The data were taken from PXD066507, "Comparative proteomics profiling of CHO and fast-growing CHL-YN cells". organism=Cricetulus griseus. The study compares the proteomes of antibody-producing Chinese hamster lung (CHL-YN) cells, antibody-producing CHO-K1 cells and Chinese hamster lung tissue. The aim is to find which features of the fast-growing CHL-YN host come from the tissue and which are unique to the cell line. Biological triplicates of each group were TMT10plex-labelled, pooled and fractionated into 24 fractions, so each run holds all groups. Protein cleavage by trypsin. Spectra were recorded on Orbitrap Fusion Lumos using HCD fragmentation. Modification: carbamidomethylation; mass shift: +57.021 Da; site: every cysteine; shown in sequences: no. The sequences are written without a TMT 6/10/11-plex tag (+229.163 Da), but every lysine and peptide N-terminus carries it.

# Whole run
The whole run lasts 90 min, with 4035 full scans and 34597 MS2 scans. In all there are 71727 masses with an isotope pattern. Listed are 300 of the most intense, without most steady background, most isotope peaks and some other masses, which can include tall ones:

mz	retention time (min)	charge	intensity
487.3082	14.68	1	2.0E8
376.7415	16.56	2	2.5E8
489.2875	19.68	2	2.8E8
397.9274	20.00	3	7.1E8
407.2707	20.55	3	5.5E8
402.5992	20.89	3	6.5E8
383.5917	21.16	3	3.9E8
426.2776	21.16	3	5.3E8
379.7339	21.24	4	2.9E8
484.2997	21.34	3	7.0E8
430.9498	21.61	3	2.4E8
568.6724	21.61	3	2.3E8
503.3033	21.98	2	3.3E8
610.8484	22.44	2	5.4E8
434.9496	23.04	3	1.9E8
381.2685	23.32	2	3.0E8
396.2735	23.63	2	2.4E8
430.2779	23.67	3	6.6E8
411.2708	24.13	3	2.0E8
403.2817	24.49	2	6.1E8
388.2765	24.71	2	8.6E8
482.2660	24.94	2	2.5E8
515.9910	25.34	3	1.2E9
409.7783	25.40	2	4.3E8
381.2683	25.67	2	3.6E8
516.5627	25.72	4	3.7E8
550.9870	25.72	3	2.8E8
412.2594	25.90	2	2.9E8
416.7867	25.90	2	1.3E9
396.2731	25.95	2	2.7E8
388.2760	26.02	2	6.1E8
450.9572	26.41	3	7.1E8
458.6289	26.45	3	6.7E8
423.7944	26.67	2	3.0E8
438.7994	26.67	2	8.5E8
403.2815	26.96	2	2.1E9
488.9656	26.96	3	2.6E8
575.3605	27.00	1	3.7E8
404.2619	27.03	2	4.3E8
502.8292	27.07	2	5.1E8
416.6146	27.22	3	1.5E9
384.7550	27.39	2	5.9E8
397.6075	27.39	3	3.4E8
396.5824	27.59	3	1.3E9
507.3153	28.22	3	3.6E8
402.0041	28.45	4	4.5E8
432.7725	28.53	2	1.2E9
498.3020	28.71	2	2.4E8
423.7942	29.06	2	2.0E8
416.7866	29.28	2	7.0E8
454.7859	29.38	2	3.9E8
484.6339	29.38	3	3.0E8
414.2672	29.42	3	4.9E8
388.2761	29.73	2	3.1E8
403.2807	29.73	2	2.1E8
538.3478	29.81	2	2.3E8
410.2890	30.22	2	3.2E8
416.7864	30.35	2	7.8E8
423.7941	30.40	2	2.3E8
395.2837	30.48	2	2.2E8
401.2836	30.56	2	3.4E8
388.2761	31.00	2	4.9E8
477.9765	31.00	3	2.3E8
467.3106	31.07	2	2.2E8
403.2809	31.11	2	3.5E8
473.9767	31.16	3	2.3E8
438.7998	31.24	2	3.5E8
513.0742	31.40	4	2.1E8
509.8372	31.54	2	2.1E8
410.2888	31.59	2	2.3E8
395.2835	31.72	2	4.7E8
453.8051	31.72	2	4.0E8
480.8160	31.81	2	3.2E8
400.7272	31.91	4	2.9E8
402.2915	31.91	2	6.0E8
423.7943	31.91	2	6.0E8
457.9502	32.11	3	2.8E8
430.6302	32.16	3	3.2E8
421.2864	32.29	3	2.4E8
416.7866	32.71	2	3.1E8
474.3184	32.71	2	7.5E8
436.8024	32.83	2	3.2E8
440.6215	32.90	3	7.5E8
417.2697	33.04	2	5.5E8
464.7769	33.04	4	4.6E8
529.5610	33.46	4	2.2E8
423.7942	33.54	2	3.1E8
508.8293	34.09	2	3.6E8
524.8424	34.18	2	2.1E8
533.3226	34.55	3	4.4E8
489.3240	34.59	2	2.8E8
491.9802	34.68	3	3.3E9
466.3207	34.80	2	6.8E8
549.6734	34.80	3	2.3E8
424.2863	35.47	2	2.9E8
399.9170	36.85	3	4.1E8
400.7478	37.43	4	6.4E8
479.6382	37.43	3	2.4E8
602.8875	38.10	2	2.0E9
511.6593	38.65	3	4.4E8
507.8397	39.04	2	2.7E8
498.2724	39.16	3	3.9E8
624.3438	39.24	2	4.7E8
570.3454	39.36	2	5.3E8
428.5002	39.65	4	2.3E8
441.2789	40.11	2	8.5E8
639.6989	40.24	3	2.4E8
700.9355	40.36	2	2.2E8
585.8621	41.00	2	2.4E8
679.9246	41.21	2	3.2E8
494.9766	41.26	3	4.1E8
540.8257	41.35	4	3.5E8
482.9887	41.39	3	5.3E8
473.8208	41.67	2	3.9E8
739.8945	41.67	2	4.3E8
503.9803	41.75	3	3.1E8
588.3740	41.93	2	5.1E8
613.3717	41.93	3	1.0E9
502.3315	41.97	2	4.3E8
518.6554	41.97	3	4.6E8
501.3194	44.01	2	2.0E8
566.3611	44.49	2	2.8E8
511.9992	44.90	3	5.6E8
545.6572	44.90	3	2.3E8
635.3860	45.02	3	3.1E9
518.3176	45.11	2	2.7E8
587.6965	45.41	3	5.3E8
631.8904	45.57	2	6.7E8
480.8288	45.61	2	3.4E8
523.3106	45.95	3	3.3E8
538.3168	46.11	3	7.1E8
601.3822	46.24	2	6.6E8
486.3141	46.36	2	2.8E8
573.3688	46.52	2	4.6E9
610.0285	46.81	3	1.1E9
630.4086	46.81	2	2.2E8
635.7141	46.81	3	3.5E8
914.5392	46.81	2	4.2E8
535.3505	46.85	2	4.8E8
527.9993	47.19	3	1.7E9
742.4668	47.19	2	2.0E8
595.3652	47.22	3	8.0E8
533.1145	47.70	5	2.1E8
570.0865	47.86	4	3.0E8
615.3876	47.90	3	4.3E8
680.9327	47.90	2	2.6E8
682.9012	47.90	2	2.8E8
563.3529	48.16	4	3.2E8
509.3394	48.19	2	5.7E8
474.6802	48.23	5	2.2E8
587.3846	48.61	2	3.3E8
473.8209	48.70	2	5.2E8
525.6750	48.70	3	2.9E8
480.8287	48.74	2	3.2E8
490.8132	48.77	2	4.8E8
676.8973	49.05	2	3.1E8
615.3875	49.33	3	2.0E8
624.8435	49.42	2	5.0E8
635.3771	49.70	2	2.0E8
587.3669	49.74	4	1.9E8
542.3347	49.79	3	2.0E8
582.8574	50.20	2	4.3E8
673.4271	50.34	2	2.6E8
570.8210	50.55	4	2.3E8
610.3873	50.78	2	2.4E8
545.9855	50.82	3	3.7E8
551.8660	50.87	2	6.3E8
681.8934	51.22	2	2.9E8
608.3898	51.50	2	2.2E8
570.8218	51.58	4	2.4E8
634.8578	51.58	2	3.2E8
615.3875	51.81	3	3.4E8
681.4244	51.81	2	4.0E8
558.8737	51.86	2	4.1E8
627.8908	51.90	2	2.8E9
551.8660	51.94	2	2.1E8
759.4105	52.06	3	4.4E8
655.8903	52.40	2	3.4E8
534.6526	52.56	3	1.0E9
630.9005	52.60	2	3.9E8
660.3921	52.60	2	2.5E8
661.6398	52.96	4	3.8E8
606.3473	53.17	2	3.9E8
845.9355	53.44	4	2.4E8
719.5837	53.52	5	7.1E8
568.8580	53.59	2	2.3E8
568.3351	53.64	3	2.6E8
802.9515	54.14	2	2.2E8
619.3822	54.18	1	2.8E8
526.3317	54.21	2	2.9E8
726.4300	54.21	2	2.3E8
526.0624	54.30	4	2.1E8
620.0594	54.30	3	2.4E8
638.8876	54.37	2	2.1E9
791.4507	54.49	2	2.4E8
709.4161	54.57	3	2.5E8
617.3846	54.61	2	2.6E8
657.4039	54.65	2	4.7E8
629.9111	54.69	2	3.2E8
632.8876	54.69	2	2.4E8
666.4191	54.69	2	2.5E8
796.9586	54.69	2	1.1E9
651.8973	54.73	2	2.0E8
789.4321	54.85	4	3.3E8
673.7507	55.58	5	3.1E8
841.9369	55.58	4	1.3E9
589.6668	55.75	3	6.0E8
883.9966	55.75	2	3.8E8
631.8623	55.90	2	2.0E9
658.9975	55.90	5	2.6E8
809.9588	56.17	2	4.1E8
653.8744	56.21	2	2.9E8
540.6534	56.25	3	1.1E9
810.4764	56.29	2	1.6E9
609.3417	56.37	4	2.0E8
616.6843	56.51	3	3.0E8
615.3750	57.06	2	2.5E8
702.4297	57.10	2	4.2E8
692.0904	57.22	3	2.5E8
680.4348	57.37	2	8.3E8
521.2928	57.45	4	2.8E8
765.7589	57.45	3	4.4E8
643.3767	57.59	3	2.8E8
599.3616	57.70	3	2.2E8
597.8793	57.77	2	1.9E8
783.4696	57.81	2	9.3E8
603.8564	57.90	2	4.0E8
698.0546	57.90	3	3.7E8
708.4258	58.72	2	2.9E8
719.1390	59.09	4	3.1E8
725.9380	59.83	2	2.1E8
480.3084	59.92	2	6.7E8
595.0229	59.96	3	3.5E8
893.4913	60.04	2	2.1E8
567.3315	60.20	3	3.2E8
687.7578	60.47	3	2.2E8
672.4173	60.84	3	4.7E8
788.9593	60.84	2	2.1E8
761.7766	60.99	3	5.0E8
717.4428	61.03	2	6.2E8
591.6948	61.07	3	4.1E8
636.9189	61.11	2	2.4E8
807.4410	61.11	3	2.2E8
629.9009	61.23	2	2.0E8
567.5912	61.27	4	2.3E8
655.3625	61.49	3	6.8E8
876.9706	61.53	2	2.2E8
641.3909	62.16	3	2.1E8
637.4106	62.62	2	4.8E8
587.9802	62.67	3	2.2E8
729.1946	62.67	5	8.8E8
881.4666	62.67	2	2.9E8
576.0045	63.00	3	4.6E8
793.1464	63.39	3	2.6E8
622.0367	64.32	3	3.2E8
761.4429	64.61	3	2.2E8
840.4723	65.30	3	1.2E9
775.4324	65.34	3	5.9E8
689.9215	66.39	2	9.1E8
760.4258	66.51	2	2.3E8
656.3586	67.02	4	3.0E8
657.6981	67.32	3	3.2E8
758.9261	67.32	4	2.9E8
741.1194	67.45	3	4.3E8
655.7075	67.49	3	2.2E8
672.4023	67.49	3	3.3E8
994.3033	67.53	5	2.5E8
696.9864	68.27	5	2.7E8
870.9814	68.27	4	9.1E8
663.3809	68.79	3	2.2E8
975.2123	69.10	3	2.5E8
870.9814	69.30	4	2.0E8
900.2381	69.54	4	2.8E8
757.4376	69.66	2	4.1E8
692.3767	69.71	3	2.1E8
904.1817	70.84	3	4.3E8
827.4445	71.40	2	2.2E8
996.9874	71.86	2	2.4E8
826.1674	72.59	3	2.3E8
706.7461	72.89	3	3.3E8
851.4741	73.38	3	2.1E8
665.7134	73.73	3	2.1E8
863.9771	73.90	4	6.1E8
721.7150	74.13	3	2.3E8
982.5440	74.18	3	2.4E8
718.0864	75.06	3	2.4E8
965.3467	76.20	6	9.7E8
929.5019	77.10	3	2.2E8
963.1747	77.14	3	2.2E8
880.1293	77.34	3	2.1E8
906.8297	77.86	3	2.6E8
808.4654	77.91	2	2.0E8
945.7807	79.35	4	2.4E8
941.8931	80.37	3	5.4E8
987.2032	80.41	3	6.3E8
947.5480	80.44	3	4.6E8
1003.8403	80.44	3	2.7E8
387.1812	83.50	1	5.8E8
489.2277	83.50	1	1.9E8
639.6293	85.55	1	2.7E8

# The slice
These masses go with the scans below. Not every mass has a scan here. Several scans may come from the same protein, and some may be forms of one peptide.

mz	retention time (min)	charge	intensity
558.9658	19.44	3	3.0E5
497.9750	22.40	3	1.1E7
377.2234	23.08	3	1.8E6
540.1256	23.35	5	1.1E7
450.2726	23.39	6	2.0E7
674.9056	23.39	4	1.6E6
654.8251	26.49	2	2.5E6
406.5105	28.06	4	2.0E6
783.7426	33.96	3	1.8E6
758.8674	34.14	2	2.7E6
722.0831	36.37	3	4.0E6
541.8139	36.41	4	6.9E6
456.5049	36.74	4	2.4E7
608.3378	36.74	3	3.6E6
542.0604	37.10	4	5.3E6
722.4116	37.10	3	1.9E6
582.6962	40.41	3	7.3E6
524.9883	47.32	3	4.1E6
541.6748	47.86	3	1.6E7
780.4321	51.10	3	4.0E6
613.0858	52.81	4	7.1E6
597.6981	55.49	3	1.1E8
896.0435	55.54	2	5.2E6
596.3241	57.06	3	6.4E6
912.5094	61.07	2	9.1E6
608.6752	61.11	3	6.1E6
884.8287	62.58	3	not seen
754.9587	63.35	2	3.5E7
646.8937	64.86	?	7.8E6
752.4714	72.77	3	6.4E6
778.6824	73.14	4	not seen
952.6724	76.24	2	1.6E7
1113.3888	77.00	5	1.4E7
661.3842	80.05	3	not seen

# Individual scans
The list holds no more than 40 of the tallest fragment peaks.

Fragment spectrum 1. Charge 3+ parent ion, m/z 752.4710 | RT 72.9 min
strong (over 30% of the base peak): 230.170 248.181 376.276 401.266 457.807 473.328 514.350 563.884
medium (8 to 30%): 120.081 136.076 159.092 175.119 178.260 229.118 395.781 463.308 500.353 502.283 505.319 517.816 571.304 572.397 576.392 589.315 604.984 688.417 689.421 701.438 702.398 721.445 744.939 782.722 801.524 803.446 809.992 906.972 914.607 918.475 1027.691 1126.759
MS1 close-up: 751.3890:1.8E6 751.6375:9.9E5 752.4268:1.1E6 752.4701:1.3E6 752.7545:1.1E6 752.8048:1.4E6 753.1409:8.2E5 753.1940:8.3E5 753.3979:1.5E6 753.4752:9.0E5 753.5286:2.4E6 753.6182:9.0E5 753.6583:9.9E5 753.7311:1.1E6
Top candidate: KVDLIVWEIEVPK - 0.99
Source protein: A-kinase anchor protein 1, mitochondrial (Akap1, A0A8C2LIQ2)
Peak labels:
376.28	y1+
473.33	y2+
572.40	y3+
701.44	y4+
801.52	b3+
401.27	b3++
914.61	b4+
457.81	b4++
1027.69	b5+
514.35	b5++
1126.76	b6+
563.88	b6++
721.45	b8++
229.12	internal-DL
159.09	Imm-W
230.17	intact tag

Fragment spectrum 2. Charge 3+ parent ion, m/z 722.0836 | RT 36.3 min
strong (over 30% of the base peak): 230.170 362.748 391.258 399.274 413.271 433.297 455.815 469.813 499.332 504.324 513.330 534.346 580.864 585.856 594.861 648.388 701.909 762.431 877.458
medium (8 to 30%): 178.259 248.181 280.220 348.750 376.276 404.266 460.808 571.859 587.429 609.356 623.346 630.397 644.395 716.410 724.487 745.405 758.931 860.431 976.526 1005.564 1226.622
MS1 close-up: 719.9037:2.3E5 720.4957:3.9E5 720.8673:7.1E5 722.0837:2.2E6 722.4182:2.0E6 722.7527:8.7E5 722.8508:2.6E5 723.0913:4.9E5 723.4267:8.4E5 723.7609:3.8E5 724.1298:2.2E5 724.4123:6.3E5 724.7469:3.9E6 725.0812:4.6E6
Top candidate: KHTLSYVDNNTGK - 0.99
Source protein: Succinate dehydrogenase [ubiquinone] flavoprotein subunit, mitochondrial (Sdha, A0A3L7I877)
Peak labels:
376.28	y1+
433.30	y2+
534.35	y3+
648.39	y4+
762.43	y5+
877.46	y6+
976.53	y7+
1226.62	y9+
587.43	b1+
724.49	b2+
362.75	b2++
413.27	b3++
469.81	b4++
513.33	b5++
594.86	b6++
644.40	b7++
701.91	b8++
758.93	b9++
745.41	y5-NH3+
860.43	y6-NH3+
404.27	b3-H2O++
460.81	b4-H2O++
504.32	b5-H2O++
585.86	b6-H2O++
716.41	parent-NH3+++
230.17	intact tag

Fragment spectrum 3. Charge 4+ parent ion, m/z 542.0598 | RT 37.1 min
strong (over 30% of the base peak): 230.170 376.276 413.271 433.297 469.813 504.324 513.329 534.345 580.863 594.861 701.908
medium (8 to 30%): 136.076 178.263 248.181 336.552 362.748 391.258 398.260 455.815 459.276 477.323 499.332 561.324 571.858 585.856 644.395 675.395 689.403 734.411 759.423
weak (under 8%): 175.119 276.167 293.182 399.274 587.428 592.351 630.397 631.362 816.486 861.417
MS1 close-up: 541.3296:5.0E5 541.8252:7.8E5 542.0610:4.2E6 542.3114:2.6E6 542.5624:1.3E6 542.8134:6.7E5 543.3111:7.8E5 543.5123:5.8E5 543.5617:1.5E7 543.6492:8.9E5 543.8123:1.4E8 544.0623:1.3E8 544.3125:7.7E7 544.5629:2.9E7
Against scan 2, the neutral mass is about 0.98 Da heavier. Shared peaks include scan 2's b4++, b5++, b6++, b7++, b8++, y1+, y2+ and y3+. Moved by the same mass, divided by the ion's charge: scan 2's b9++ to 759.42.
Top candidate: KHTLSYVDN[Deamidated]NTGK - 0.75; KHTLSYVDNN[Deamidated]TGK - 0.20
The fragments leave the site open.
Source protein: Succinate dehydrogenase [ubiquinone] flavoprotein subunit, mitochondrial (Sdha, A0A3L7I877)
Peak labels for the first candidate:
376.28	y1+
433.30	y2+
534.35	y3+
587.43	b1+
362.75	b2++
413.27	b3++
469.81	b4++
513.33	b5++
594.86	b6++
644.40	b7++
701.91	b8++
759.42	b9++
631.36	y4-NH3+
861.42	y6-NH3+
504.32	b5-H2O++
585.86	b6-H2O++
136.08	Imm-Y
230.17	intact tag

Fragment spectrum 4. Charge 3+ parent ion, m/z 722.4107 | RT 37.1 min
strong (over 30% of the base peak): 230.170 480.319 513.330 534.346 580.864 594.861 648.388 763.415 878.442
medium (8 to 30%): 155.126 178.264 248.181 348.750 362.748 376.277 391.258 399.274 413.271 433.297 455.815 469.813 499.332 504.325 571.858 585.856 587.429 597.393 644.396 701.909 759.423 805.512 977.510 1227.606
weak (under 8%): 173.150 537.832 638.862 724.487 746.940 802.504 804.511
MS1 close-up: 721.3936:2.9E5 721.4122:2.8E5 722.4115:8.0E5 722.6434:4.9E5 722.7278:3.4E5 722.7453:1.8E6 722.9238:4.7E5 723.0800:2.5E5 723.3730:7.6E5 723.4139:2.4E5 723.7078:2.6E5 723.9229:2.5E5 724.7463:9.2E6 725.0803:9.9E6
Compared with scan 2, the neutral mass is about 0.98 Da heavier. The peaks in common include that scan's b5++, b6++, b7++, b8++, y1+, y2+, y3+ and y4+. Moved by the same mass, divided by the ion's charge: scan 2's b9++ to 759.42, y5+ to 763.42, y6+ to 878.44, y7+ to 977.51, y9+ to 1227.61.
Top candidate: KHTLSYVDN[Deamidated]NTGK - 0.99
Source protein: Succinate dehydrogenase [ubiquinone] flavoprotein subunit, mitochondrial (Sdha, A0A3L7I877)
Peak labels:
376.28	y1+
433.30	y2+
534.35	y3+
648.39	y4+
763.42	y5+
878.44	y6+
977.51	y7+
1227.61	y9+
587.43	b1+
724.49	b2+
362.75	b2++
413.27	b3++
469.81	b4++
513.33	b5++
594.86	b6++
644.40	b7++
701.91	b8++
759.42	b9++
504.33	b5-H2O++
585.86	b6-H2O++
230.17	intact tag

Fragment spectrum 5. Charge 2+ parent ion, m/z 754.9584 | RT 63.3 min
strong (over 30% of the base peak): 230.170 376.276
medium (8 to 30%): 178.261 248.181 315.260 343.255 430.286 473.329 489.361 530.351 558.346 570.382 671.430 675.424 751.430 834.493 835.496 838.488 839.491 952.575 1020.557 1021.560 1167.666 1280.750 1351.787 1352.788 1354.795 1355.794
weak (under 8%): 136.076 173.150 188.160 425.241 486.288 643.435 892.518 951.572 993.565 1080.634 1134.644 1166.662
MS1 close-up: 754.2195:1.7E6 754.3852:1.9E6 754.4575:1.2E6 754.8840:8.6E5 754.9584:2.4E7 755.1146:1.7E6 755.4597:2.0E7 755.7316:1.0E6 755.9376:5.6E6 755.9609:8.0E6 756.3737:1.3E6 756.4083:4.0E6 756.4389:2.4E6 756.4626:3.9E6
Top candidate: ISQLYGELK - 0.99
Source protein: Succinate dehydrogenase [ubiquinone] flavoprotein subunit, mitochondrial (Sdha, A0A3L7I877)
Peak labels:
376.28	y1+
489.36	y2+
675.42	y4+
838.49	y5+
951.57	y6+
1166.66	y8+
343.26	b1+
430.29	b2+
558.35	b3+
671.43	b4+
834.49	b5+
1020.56	b7+
315.26	a1+
530.35	a3+
643.44	a4+
136.08	Imm-Y
230.17	intact tag
835.50	b5+ isotope

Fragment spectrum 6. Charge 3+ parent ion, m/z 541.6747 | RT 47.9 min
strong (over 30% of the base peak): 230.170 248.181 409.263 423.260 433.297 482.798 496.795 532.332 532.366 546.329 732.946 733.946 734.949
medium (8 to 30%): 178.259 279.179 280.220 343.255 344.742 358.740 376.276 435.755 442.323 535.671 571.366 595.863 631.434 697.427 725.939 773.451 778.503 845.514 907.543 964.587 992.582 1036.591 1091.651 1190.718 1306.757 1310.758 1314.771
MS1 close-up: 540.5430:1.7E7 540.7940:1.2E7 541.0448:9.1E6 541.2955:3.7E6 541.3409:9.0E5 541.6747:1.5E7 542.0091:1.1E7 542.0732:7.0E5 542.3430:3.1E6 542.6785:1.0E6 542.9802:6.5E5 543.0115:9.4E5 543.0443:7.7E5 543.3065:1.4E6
Top candidate: KEEFVVGK - 0.99
Source protein: A-kinase anchor protein 1, mitochondrial (Akap1, A0A8C2LIQ2)
Peak labels:
376.28	y1+
433.30	y2+
532.37	y3+
631.43	y4+
778.50	y5+
907.54	y6+
1036.59	y7+
358.74	b2++
845.51	b3+
423.26	b3++
992.58	b4+
496.80	b4++
1091.65	b5+
546.33	b5++
1190.72	b6+
595.86	b6++
964.59	a4+
535.67	parent-H2O+++
230.17	intact tag

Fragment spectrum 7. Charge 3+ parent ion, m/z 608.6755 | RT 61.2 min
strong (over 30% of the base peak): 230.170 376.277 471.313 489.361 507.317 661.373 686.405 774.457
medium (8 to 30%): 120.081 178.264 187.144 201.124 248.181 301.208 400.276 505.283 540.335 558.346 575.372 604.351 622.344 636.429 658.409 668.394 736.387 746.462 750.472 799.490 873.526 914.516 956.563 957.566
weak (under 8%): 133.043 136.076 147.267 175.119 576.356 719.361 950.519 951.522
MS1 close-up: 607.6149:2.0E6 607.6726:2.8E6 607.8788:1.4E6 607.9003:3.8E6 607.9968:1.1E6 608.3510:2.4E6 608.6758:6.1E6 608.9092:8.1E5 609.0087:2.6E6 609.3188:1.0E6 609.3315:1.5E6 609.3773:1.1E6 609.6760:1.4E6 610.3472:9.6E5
Top candidate: AVASQLDCNFLK - 0.99
Source protein: 26S proteasome regulatory subunit 10B (Psmc6, A0A9J7J8R2)
Peak labels:
376.28	y1+
489.36	y2+
636.43	y3+
750.47	y4+
301.21	b1+
400.28	b2+
471.31	b3+
558.35	b4+
686.41	b5+
799.49	b6+
914.52	b7+
540.34	b4-H2O+
668.39	b5-H2O+
658.41	a5+
120.08	Imm-F
133.04	Imm-C(cam)
230.17	intact tag

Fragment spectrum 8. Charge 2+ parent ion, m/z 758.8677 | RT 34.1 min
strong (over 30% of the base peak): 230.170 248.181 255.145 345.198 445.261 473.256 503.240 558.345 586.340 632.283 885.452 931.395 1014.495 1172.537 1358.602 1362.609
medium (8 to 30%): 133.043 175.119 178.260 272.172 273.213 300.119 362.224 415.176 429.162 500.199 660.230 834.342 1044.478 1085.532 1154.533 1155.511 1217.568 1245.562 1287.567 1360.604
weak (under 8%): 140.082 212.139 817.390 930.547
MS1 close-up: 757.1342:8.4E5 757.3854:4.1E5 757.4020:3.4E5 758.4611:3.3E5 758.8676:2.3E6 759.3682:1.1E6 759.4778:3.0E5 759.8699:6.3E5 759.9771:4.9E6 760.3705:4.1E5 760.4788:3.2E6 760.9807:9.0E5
Top candidate: DQLPSDEACPR - 0.99
Source protein: A-kinase anchor protein 1, mitochondrial (Akap1, A0A8C2LIQ2)
Peak labels:
175.12	y1+
272.17	y2+
503.24	y4+
632.28	y5+
834.34	y7+
931.40	y8+
1044.48	y9+
1172.54	y10+
345.20	b1+
473.26	b2+
586.34	b3+
885.45	b6+
1014.50	b7+
1085.53	b8+
1245.56	b9+
255.15	y2-NH3+
415.18	y3-NH3+
1154.53	y10-H2O+
1155.51	y10-NH3+
445.26	a2+
558.35	a3+
1217.57	a9+
300.12	internal-PSD
429.16	internal-PSDE
500.20	internal-PSDEA
660.23	internal-PSDEAC
133.04	Imm-C(cam)
230.17	intact tag

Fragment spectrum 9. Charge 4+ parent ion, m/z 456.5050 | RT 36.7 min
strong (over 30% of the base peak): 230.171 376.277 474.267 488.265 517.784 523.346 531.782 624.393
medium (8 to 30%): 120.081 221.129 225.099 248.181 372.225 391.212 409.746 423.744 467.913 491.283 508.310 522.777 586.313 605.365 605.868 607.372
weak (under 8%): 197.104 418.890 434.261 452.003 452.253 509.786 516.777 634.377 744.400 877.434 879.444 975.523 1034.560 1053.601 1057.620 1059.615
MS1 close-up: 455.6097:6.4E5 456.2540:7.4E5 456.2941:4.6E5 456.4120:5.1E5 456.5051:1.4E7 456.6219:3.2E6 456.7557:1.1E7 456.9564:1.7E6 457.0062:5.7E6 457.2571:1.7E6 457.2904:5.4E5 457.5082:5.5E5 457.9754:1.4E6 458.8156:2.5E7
Top candidate: AFGRGGAESHTFK - 0.99
Source protein: Cysteine-rich protein 1 (LOC100774651, G3ILM1)
Peak labels:
376.28	y1+
523.35	y2+
624.39	y3+
423.74	b7++
975.52	b8+
488.27	b8++
531.78	b9++
607.37	y3-NH3+
372.23	y4-H2O++
522.78	b9-H2O++
452.00	parent-H2O++++
452.25	parent-NH3++++
197.10	internal-SH-CO
225.10	internal-SH
120.08	Imm-F
230.17	intact tag

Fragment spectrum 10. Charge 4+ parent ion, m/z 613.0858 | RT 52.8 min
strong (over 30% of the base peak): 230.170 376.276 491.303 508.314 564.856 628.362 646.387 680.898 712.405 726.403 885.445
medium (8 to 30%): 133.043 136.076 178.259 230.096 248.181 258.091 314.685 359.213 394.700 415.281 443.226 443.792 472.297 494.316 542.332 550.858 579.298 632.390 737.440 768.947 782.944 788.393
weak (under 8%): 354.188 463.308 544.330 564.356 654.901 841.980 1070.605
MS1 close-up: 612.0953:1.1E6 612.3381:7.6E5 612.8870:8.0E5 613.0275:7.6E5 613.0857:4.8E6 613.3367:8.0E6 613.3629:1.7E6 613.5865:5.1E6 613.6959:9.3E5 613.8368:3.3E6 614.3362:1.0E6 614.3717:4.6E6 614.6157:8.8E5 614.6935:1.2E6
Top candidate: ELKGELYCLPCHDK - 0.99
Source protein: LIM and senescent cell antigen-like-containing domain protein (I79_010647, G3HJ13)
Peak labels:
376.28	y1+
491.30	y2+
628.36	y3+
314.69	y3++
788.39	y4+
394.70	y4++
885.45	y5+
443.23	y5++
359.21	b1+
472.30	b2+
415.28	b3++
443.79	b4++
508.31	b5++
564.86	b6++
646.39	b7++
726.40	b8++
782.94	b9++
230.10	internal-PC-CO
258.09	internal-PC
544.33	internal-KGE
133.04	Imm-C(cam)
136.08	Imm-Y
230.17	intact tag

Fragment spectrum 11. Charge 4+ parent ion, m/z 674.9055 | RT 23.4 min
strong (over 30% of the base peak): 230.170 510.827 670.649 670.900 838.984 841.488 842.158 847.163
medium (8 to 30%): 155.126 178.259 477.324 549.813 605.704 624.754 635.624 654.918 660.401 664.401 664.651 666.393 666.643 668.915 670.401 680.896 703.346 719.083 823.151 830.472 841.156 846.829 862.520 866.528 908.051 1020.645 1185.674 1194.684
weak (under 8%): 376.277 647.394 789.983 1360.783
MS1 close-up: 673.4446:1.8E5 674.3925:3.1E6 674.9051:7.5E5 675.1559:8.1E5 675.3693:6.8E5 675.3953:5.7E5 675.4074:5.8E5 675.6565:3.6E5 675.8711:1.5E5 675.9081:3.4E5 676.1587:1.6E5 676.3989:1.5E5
Top candidate: RRPENPKPQDGKETK - 0.90
Source protein: Y box protein 1 (Ybx1, A0A8C2LH34)
Peak labels:
376.28	y1+
477.32	y2+
1020.65	y5+
510.83	y5++
1360.78	y8+
680.90	y8++
908.05	y10++
605.70	y10+++
719.08	y13+++
668.92	b7++
838.98	b10++
660.40	b7-NH3++
830.47	b10-NH3++
670.40	parent-H2O++++
670.65	parent-NH3++++
230.17	intact tag
670.90	parent-NH3++++ isotope

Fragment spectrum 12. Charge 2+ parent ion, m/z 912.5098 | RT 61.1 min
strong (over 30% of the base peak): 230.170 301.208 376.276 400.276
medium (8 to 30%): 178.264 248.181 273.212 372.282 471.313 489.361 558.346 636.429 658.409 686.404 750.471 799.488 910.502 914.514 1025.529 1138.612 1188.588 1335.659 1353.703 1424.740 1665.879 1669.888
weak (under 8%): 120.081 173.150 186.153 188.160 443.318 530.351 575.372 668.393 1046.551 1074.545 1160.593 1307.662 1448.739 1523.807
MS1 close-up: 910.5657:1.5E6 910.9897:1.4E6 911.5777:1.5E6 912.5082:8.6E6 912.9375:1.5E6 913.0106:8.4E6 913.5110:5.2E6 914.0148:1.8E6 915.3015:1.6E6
The same neutral mass as scan 7, in a different charge state and at about the same time. Recurring here: scan 7's b4+, b5+, b6+, b7+, y1+, y2+, y3+ and y4+.
Top candidate: AVASQLDCNFLK - 0.99
Source protein: 26S proteasome regulatory subunit 10B (Psmc6, A0A9J7J8R2)
Peak labels:
376.28	y1+
489.36	y2+
636.43	y3+
750.47	y4+
910.50	y5+
1025.53	y6+
1138.61	y7+
1353.70	y9+
1424.74	y10+
1523.81	y11+
301.21	b1+
400.28	b2+
471.31	b3+
558.35	b4+
686.40	b5+
799.49	b6+
914.51	b7+
1074.55	b8+
1188.59	b9+
1335.66	b10+
1448.74	b11+
668.39	b5-H2O+
273.21	a1+
372.28	a2+
443.32	a3+
530.35	a4+
658.41	a5+
1046.55	a8+
1160.59	a9+
1307.66	a10+
120.08	Imm-F
230.17	intact tag

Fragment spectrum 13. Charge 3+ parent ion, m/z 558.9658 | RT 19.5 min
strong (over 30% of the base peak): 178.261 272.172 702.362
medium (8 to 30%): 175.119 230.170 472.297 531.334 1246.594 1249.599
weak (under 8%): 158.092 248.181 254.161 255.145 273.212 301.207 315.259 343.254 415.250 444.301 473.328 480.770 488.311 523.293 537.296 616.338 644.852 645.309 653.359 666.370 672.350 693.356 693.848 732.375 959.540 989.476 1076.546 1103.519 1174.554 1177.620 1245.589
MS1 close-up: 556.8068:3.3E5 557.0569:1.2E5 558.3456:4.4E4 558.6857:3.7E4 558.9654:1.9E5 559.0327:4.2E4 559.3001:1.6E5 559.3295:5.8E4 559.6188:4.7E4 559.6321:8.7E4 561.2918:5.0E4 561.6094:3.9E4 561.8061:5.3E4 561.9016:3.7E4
Top candidate: ANQESKDGDPR - 0.99
Source protein: Ubiquitin carboxyl-terminal hydrolase 19 (Usp19, A0A9J7FXB4)
Peak labels:
175.12	y1+
272.17	y2+
301.21	b1+
415.25	b2+
672.35	b4+
616.34	b7++
644.85	b8++
702.36	b9++
158.09	y1-NH3+
254.16	y2-H2O+
255.15	y2-NH3+
693.36	b9-H2O++
693.85	b9-NH3++
273.21	a1+
230.17	intact tag

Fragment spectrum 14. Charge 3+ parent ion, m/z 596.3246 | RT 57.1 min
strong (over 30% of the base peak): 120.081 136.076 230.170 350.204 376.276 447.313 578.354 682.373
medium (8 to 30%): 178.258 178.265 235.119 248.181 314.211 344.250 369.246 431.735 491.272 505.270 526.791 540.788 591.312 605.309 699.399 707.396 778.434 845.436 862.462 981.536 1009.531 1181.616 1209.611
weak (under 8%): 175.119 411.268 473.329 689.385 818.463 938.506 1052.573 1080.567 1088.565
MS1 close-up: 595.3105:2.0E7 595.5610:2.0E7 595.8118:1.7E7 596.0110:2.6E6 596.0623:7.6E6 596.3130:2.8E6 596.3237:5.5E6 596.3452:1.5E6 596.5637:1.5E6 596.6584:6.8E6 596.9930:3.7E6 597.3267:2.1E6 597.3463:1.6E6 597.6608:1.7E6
Top candidate: RPTDYFAEMAK - 0.99
Source protein: EBNA1 binding protein 2 (Ebna1bp2, G3HFH8)
Peak labels:
376.28	y1+
447.31	y2+
578.35	y3+
707.40	y4+
778.43	y5+
1088.57	y7+
699.40	b4+
350.20	b4++
862.46	b5+
431.74	b5++
1009.53	b6+
505.27	b6++
1080.57	b7+
540.79	b7++
1209.61	b8+
605.31	b8++
689.39	y4-H2O+
682.37	b4-NH3+
845.44	b5-NH3+
981.54	a6+
1052.57	a7+
1181.62	a8+
120.08	Imm-F
136.08	Imm-Y
230.17	intact tag

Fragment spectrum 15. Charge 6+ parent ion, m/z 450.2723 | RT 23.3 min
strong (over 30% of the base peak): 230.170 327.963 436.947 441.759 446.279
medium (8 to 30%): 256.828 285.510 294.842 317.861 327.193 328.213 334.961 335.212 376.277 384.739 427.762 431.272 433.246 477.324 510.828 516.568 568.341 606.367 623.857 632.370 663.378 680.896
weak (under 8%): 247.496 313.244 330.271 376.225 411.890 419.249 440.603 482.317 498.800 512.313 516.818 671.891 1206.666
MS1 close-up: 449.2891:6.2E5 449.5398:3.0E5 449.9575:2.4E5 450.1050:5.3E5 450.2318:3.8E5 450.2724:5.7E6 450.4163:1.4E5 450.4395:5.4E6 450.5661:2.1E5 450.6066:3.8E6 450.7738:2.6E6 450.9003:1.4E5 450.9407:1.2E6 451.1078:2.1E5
The same neutral mass as scan 11, in a different charge state and at about the same time. Recurring here: scan 11's y1+, y2+, y5++ and y8++.
Top candidate: RRPENPKPQDGKETK - 0.99
Source protein: Y box protein 1 (Ybx1, A0A8C2LH34)
Peak labels:
376.28	y1+
477.32	y2+
606.37	y3+
482.32	y4++
510.83	y5++
568.34	y6++
632.37	y7++
680.90	y8++
384.74	b4++
256.83	b4+++
441.76	b5++
294.84	b5+++
327.19	b6+++
446.28	b7+++
623.86	y7-NH3++
671.89	y8-H2O++
376.23	b4-NH3++
433.25	b5-NH3++
230.17	intact tag

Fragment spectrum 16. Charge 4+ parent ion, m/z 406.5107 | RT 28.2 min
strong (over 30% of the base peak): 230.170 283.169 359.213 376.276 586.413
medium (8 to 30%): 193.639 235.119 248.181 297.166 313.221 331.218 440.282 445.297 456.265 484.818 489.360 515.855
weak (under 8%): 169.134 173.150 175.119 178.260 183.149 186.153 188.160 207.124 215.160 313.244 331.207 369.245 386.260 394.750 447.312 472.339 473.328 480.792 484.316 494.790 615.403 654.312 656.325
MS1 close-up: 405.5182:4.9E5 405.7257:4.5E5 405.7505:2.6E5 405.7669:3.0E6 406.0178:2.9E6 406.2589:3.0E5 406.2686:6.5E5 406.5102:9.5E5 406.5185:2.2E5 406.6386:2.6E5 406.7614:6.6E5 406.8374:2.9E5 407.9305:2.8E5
Top candidate: EPHSKPIK - 0.99
Source protein: Ubiquitin carboxyl-terminal hydrolase 19 (Usp19, A0A9J7FXB4)
Peak labels:
376.28	y1+
489.36	y2+
586.41	y3+
472.34	y4++
515.86	y5++
359.21	b1+
456.27	b2+
297.17	b3++
331.22	a1+
230.17	intact tag

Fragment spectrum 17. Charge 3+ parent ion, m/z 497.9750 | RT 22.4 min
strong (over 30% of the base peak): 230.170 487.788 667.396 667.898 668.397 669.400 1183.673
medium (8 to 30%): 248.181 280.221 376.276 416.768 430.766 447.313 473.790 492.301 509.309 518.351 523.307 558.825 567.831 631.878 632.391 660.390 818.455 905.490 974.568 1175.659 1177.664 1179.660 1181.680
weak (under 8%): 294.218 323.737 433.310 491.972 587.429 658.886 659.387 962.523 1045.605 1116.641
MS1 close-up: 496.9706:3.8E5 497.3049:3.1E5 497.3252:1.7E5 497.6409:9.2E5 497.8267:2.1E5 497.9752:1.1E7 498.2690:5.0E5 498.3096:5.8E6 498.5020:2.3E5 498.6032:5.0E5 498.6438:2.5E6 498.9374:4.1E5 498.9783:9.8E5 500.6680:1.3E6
Top candidate: KSGENAAK - 0.99
Source protein: Small ribosomal subunit protein mS39 (Ptcd3, A0A8C2LV87)
Peak labels:
376.28	y1+
447.31	y2+
518.35	y3+
632.39	y4+
818.46	y6+
905.49	y7+
587.43	b1+
294.22	b1++
430.77	b4++
974.57	b5+
487.79	b5++
1045.61	b6+
523.31	b6++
1116.64	b7+
558.83	b7++
491.97	parent-H2O+++
492.30	parent-NH3+++
230.17	intact tag

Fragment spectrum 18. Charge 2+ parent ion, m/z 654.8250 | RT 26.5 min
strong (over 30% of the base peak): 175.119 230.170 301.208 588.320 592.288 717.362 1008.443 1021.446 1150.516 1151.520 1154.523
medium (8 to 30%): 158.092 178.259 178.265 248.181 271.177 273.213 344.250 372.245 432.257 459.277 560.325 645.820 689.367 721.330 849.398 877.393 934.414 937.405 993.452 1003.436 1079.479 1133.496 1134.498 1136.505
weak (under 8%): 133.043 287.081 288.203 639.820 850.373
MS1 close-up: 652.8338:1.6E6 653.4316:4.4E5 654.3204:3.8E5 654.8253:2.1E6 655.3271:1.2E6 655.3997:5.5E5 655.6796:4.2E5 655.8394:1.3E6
Top candidate: AASEECGSLR - 0.99
Source protein: FYVE and coiled-coil domain-containing protein 1 (I79_015451, G3HWT7)
Peak labels:
175.12	y1+
288.20	y2+
432.26	y4+
592.29	y5+
721.33	y6+
850.37	y7+
937.41	y8+
1008.44	y9+
301.21	b1+
372.25	b2+
459.28	b3+
588.32	b4+
717.36	b5+
877.39	b6+
934.41	b7+
1021.45	b8+
158.09	y1-NH3+
271.18	y2-NH3+
1003.44	b8-H2O+
273.21	a1+
344.25	a2+
560.33	a4+
689.37	a5+
849.40	a6+
993.45	a8+
645.82	parent-H2O++
133.04	Imm-C(cam)
230.17	intact tag

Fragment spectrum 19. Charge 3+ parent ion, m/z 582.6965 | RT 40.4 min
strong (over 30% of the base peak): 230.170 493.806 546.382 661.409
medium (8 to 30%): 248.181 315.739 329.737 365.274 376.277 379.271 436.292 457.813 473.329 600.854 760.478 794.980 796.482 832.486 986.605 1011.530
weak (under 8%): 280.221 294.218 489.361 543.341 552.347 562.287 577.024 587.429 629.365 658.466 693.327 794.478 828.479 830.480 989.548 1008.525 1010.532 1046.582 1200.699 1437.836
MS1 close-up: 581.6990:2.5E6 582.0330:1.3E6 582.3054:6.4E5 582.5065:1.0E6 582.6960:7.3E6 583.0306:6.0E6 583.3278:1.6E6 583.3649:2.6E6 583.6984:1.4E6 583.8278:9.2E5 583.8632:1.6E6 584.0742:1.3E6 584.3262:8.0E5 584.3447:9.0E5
Top candidate: KAVNDVN[Deamidated]GLK - 0.99
Source protein: EBNA1 binding protein 2 (Ebna1bp2, G3HFH8)
Peak labels:
376.28	y1+
489.36	y2+
546.38	y3+
661.41	y4+
760.48	y5+
989.55	y7+
587.43	b1+
294.22	b1++
658.47	b2+
329.74	b2++
379.27	b3++
436.29	b4++
986.61	b5+
493.81	b5++
543.34	b6++
1200.70	b7+
600.85	b7++
629.37	b8++
577.02	parent-NH3+++
230.17	intact tag

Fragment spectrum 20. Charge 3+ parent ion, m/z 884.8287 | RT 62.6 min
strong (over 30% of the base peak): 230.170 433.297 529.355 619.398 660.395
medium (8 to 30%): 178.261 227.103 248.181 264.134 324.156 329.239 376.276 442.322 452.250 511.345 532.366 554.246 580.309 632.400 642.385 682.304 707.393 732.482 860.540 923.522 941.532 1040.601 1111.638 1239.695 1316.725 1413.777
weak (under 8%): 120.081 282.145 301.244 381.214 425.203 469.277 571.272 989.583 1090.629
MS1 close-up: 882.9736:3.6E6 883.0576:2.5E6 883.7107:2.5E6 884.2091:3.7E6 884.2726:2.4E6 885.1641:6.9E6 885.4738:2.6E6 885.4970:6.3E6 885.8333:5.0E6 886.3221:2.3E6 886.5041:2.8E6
Top candidate: VLSMPPSVAQPPETEQLSVGK - 0.99
Source protein: A-kinase anchor protein 1, mitochondrial (Akap1, A0A8C2LIQ2)
Peak labels:
376.28	y1+
433.30	y2+
532.37	y3+
619.40	y4+
732.48	y5+
860.54	y6+
989.58	y7+
1090.63	y8+
1316.73	y10+
1413.78	y11+
707.39	y11++
329.24	b1+
442.32	b2+
529.36	b3+
660.40	b4+
941.53	b7+
1040.60	b8+
1111.64	b9+
1239.70	b10+
511.35	b3-H2O+
642.39	b4-H2O+
923.52	b7-H2O+
301.24	a1+
632.40	a4+
227.10	internal-PE
264.13	internal-PPS-H2O
282.15	internal-PPS
324.16	internal-PPE
381.21	internal-PPSV
425.20	internal-PPET
452.25	internal-PPSVA
554.25	internal-PPETE
580.31	internal-PPSVAQ
682.30	internal-PPETEQ
230.17	intact tag

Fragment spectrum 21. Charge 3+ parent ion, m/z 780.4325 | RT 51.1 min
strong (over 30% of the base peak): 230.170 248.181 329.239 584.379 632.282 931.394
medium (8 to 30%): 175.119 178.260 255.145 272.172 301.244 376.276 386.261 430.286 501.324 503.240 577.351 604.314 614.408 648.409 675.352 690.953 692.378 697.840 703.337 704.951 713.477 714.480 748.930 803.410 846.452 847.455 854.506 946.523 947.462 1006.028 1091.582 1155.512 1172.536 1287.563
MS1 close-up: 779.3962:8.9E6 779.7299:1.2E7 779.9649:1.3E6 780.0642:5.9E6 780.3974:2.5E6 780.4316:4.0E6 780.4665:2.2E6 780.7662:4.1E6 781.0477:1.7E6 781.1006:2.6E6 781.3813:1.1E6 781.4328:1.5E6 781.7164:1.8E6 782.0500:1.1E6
Compared with scan 8, this peptide measures about 822.55 Da heavier. Shared peaks include scan 8's y1+, y2+, y4+, y5+, y8+ and y10+.
Top candidate: VGPVIKDQLPSDEACPR - 0.99
Source protein: A-kinase anchor protein 1, mitochondrial (Akap1, A0A8C2LIQ2)
Peak labels:
175.12	y1+
272.17	y2+
503.24	y4+
632.28	y5+
931.39	y8+
1172.54	y10+
1287.56	y11+
1006.03	y16++
329.24	b1+
386.26	b2+
584.38	b7++
648.41	b8++
704.95	b9++
854.51	b12++
255.15	y2-NH3+
1155.51	y10-NH3+
301.24	a1+
230.17	intact tag

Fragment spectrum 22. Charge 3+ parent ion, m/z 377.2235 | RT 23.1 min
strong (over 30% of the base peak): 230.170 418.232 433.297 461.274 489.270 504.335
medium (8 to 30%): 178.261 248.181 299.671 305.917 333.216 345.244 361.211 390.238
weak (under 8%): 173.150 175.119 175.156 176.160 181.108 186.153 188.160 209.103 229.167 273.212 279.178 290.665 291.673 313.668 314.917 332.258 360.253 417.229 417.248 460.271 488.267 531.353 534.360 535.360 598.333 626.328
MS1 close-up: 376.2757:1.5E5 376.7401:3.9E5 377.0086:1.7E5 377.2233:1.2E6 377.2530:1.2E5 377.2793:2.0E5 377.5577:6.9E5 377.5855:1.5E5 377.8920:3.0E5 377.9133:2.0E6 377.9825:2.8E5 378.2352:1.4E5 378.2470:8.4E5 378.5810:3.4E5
Top candidate: MGAHAGK - 0.98
Source protein: Pre-mRNA-splicing factor RBM22 (Rbm22, A0A8C2MDD4)
Peak labels:
433.30	y2+
504.34	y3+
361.21	b1+
418.23	b2+
489.27	b3+
626.33	b4+
313.67	b4++
333.22	a1+
390.24	a2+
461.27	a3+
598.33	a4+
181.11	internal-AH-CO
209.10	internal-AH
230.17	intact tag

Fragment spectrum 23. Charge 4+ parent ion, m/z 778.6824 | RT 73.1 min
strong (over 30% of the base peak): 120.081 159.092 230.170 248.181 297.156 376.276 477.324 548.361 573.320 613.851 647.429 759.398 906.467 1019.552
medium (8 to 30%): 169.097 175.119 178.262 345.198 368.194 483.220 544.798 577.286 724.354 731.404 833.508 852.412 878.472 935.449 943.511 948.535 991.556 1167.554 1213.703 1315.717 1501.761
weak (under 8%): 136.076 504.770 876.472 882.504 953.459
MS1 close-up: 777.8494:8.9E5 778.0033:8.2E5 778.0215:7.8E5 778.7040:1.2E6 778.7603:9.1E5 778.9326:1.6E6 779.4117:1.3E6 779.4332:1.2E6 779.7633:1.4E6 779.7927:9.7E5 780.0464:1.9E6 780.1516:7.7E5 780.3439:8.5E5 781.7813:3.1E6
Top candidate: N[Deamidated]GLLVIRDDPEGLEFPWGPKPFR - 0.55
Source protein: Nucleoredoxin (Nxn, A0A8C2M2Q5), if the peptide is right
Peak labels:
175.12	y1+
1213.70	y8+
943.51	y14++
345.20	b1+
613.85	b9++
876.47	b14++
120.08	Imm-F
159.09	Imm-W
230.17	intact tag

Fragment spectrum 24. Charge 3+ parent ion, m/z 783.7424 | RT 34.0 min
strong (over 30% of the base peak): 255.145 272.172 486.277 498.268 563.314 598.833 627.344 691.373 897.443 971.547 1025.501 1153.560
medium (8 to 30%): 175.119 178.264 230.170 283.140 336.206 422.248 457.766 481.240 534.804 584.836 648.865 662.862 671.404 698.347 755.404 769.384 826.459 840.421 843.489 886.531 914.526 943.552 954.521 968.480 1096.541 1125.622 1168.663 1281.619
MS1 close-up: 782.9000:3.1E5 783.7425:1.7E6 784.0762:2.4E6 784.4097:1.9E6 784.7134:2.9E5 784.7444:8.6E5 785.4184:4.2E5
Top candidate: LRGDTAAGPGAGAGAGAAAEPEPR - 0.99
Source protein: Nucleoredoxin (Nxn, A0A8C2M2Q5)
Peak labels:
175.12	y1+
272.17	y2+
498.27	y4+
698.35	y6+
769.38	y7+
840.42	y8+
897.44	y9+
968.48	y10+
1025.50	y11+
1096.54	y12+
1153.56	y13+
1281.62	y15+
671.40	b4+
336.21	b4++
843.49	b6+
422.25	b6++
914.53	b7+
457.77	b7++
971.55	b8+
486.28	b8++
534.80	b9++
1125.62	b10+
563.31	b10++
598.83	b11++
627.34	b12++
662.86	b13++
691.37	b14++
755.40	b16++
255.15	y2-NH3+
481.24	y4-NH3+
826.46	b6-NH3+
954.52	b8-NH3+
886.53	a7+
943.55	a8+
283.14	internal-AGPG
230.17	intact tag

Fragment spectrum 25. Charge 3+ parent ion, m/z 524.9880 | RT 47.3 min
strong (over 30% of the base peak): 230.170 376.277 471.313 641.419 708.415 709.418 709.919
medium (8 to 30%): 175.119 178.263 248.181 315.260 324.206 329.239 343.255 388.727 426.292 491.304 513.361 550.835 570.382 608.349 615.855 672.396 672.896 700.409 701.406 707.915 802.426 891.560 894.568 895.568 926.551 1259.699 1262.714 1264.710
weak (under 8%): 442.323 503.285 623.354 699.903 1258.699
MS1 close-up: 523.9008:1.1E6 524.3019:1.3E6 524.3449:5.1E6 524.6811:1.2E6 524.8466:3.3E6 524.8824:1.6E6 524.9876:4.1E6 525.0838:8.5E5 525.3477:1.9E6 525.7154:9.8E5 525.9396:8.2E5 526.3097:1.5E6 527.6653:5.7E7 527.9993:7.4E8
Top candidate: LQVALGDRDK - 0.99
Source protein: FYVE and coiled-coil domain-containing protein 1 (I79_015451, G3HWT7)
Peak labels:
376.28	y1+
491.30	y2+
324.21	y3++
615.86	y9++
343.26	b1+
471.31	b2+
570.38	b3+
641.42	b4+
926.55	b7+
802.43	y5-NH3+
315.26	a1+
230.17	intact tag

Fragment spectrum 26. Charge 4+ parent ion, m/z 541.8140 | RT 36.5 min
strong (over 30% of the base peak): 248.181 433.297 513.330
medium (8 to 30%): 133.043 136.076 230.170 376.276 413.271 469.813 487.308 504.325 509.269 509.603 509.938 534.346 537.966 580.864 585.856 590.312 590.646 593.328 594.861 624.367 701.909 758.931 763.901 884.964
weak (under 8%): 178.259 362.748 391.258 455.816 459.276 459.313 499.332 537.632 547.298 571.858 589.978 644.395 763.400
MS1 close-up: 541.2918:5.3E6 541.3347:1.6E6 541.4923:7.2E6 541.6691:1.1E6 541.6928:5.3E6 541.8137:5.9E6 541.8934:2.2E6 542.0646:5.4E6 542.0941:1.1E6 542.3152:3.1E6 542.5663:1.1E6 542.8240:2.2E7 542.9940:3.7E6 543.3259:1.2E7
The same neutral mass as scan 2, in a different charge state and at about the same time. The peaks in common include scan 2's b5++, b6++, b7++, b8++, b9++, y1+, y2+ and y3+.
Top candidate: KHTLSYVDNNTGK - 0.99
Source protein: Succinate dehydrogenase [ubiquinone] flavoprotein subunit, mitochondrial (Sdha, A0A3L7I877)
Peak labels:
376.28	y1+
433.30	y2+
534.35	y3+
362.75	b2++
413.27	b3++
469.81	b4++
513.33	b5++
594.86	b6++
644.40	b7++
701.91	b8++
758.93	b9++
504.33	b5-H2O++
585.86	b6-H2O++
136.08	Imm-Y
230.17	intact tag

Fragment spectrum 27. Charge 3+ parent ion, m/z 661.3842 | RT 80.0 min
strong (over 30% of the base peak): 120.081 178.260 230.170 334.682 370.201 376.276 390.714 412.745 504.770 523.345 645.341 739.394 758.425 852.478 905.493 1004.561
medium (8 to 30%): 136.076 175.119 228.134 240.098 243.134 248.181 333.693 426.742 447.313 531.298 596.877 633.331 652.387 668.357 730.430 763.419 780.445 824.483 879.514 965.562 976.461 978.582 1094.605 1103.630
Top candidate: SVDNLFVVVQEFK - 0.99
Source protein: tRNA (guanine(6)-N(2))-methyltransferase THUMP3 (Thumpd3, A0A8C2QP91)
Peak labels:
376.28	y1+
523.35	y2+
652.39	y3+
780.45	y4+
879.51	y5+
978.58	y6+
531.30	b3+
645.34	b4+
758.43	b5+
905.49	b6+
1004.56	b7+
1103.63	b8+
763.42	y4-NH3+
730.43	a5+
228.13	internal-NL
120.08	Imm-F
230.17	intact tag

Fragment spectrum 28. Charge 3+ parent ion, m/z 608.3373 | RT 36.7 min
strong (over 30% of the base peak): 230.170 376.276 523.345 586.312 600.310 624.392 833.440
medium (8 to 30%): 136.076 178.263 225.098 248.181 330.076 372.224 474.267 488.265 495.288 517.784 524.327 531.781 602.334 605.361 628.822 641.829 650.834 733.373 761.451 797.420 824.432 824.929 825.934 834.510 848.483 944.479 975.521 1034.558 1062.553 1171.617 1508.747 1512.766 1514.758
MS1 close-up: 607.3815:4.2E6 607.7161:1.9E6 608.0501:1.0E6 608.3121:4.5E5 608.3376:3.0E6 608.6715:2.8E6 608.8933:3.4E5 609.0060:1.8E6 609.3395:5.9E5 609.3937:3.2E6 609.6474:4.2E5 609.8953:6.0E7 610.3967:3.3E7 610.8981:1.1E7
Same neutral mass as scan 9, in a different charge state and at about the same time. Recurring here: that scan's b8+, b8++, b9++, y1+, y2+ and y3+.
Top candidate: AFGRGGAESHTFK - 0.90
Source protein: Cysteine-rich protein 1 (LOC100774651, G3ILM1)
Peak labels:
376.28	y1+
523.35	y2+
624.39	y3+
761.45	y4+
848.48	y5+
975.52	b8+
488.27	b8++
1062.55	b9+
531.78	b9++
600.31	b10++
650.83	b11++
372.22	y4-H2O++
641.83	b11-H2O++
1034.56	a9+
602.33	parent-H2O+++
225.10	internal-SH
230.17	intact tag

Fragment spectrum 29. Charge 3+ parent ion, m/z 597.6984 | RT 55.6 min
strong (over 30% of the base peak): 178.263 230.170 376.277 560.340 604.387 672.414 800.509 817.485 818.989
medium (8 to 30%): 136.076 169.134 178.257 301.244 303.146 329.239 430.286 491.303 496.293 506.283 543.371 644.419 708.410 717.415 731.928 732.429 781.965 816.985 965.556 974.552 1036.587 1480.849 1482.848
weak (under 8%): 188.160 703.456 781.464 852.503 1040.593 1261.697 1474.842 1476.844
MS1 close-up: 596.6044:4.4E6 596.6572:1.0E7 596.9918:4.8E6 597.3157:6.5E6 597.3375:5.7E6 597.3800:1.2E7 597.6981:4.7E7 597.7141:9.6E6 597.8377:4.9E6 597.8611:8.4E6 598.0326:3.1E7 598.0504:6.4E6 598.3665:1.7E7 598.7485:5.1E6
Top candidate: VTLEYRPVIDK - 0.99
Source protein: Succinate dehydrogenase [ubiquinone] flavoprotein subunit, mitochondrial (Sdha, A0A3L7I877)
Peak labels:
376.28	y1+
491.30	y2+
604.39	y3+
703.46	y4+
800.51	y5+
560.34	y7++
731.93	y10++
329.24	b1+
430.29	b2+
543.37	b3+
672.41	b4+
496.29	b6++
708.41	b10++
974.55	b6-NH3+
301.24	a1+
644.42	a4+
136.08	Imm-Y
230.17	intact tag
732.43	y10++ isotope

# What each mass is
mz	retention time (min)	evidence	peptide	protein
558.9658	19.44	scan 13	ANQESKDGDPR	Usp19
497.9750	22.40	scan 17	KSGENAAK	Ptcd3
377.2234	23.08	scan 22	MGAHAGK	Rbm22
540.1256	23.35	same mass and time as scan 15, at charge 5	RRPENPKPQDGKETK	Ybx1
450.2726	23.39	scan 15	RRPENPKPQDGKETK	Ybx1
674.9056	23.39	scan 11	RRPENPKPQDGKETK	Ybx1
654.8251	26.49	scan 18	AASEECGSLR	FYVE and coiled-coil domain-containing protein 1 (G3HWT7)
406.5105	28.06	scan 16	EPHSKPIK	Usp19
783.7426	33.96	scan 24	LRGDTAAGPGAGAGAGAAAEPEPR	Nxn
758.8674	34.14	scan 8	DQLPSDEACPR	Akap1
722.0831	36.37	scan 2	KHTLSYVDNNTGK	Sdha
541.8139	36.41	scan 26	KHTLSYVDNNTGK	Sdha
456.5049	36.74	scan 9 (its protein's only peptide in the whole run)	AFGRGGAESHTFK	Cysteine-rich protein 1 (G3ILM1) (rests on one peptide)
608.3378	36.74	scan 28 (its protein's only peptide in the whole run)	AFGRGGAESHTFK	Cysteine-rich protein 1 (G3ILM1) (rests on one peptide)
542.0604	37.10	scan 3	KHTLSYVDN[Deamidated]NTGK (site uncertain)	Sdha
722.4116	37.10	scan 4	KHTLSYVDN[Deamidated]NTGK	Sdha
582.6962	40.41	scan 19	KAVNDVN[Deamidated]GLK	Ebna1bp2
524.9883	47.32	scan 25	LQVALGDRDK	FYVE and coiled-coil domain-containing protein 1 (G3HWT7)
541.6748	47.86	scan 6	KEEFVVGK	Akap1
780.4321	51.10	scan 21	VGPVIKDQLPSDEACPR	Akap1
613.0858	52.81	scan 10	ELKGELYCLPCHDK	LIM and senescent cell antigen-like-containing domain protein (G3HJ13)
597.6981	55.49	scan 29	VTLEYRPVIDK	Sdha
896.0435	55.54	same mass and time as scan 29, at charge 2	VTLEYRPVIDK	Sdha
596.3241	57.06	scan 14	RPTDYFAEMAK	Ebna1bp2
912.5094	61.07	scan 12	AVASQLDCNFLK	Psmc6
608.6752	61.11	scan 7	AVASQLDCNFLK	Psmc6
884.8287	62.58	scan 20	VLSMPPSVAQPPETEQLSVGK	Akap1
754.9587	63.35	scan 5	ISQLYGELK	Sdha
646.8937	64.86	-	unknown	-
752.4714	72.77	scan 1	KVDLIVWEIEVPK	Akap1
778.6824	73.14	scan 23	N[Deamidated]GLLVIRDDPEGLEFPWGPKPFR (uncertain)	Nxn, if the peptide is right
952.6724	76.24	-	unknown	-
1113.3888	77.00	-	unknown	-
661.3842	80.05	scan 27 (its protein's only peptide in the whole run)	SVDNLFVVVQEFK	Thumpd3 (rests on one peptide)

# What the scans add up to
- Scans 1, 6, 8, 20 and 21: 5 peptides of A-kinase anchor protein 1, mitochondrial (Akap1, A0A8C2LIQ2). These scans cover residues 76-113, 273-280 and 579-591 of its 878 residues.
- Scans 2, 3, 4, 5, 26 and 29: 3 peptides of Succinate dehydrogenase [ubiquinone] flavoprotein subunit, mitochondrial (Sdha, A0A3L7I877). These scans cover residues 539-547 and 624-647 of its 664 residues.
- Scans 13 and 16: 2 peptides of Ubiquitin carboxyl-terminal hydrolase 19 (Usp19, A0A9J7FXB4). These scans cover residues 30-40 and 735-742 of its 1362 residues.
- Scans 14 and 19: 2 peptides of EBNA1 binding protein 2 (Ebna1bp2, G3HFH8). These scans cover residues 45-54 and 132-142 of its 306 residues.
- Scans 18 and 25: 2 peptides of FYVE and coiled-coil domain-containing protein 1 (I79_015451, G3HWT7). These scans cover residues 809-818 and 1030-1039 of its 1488 residues.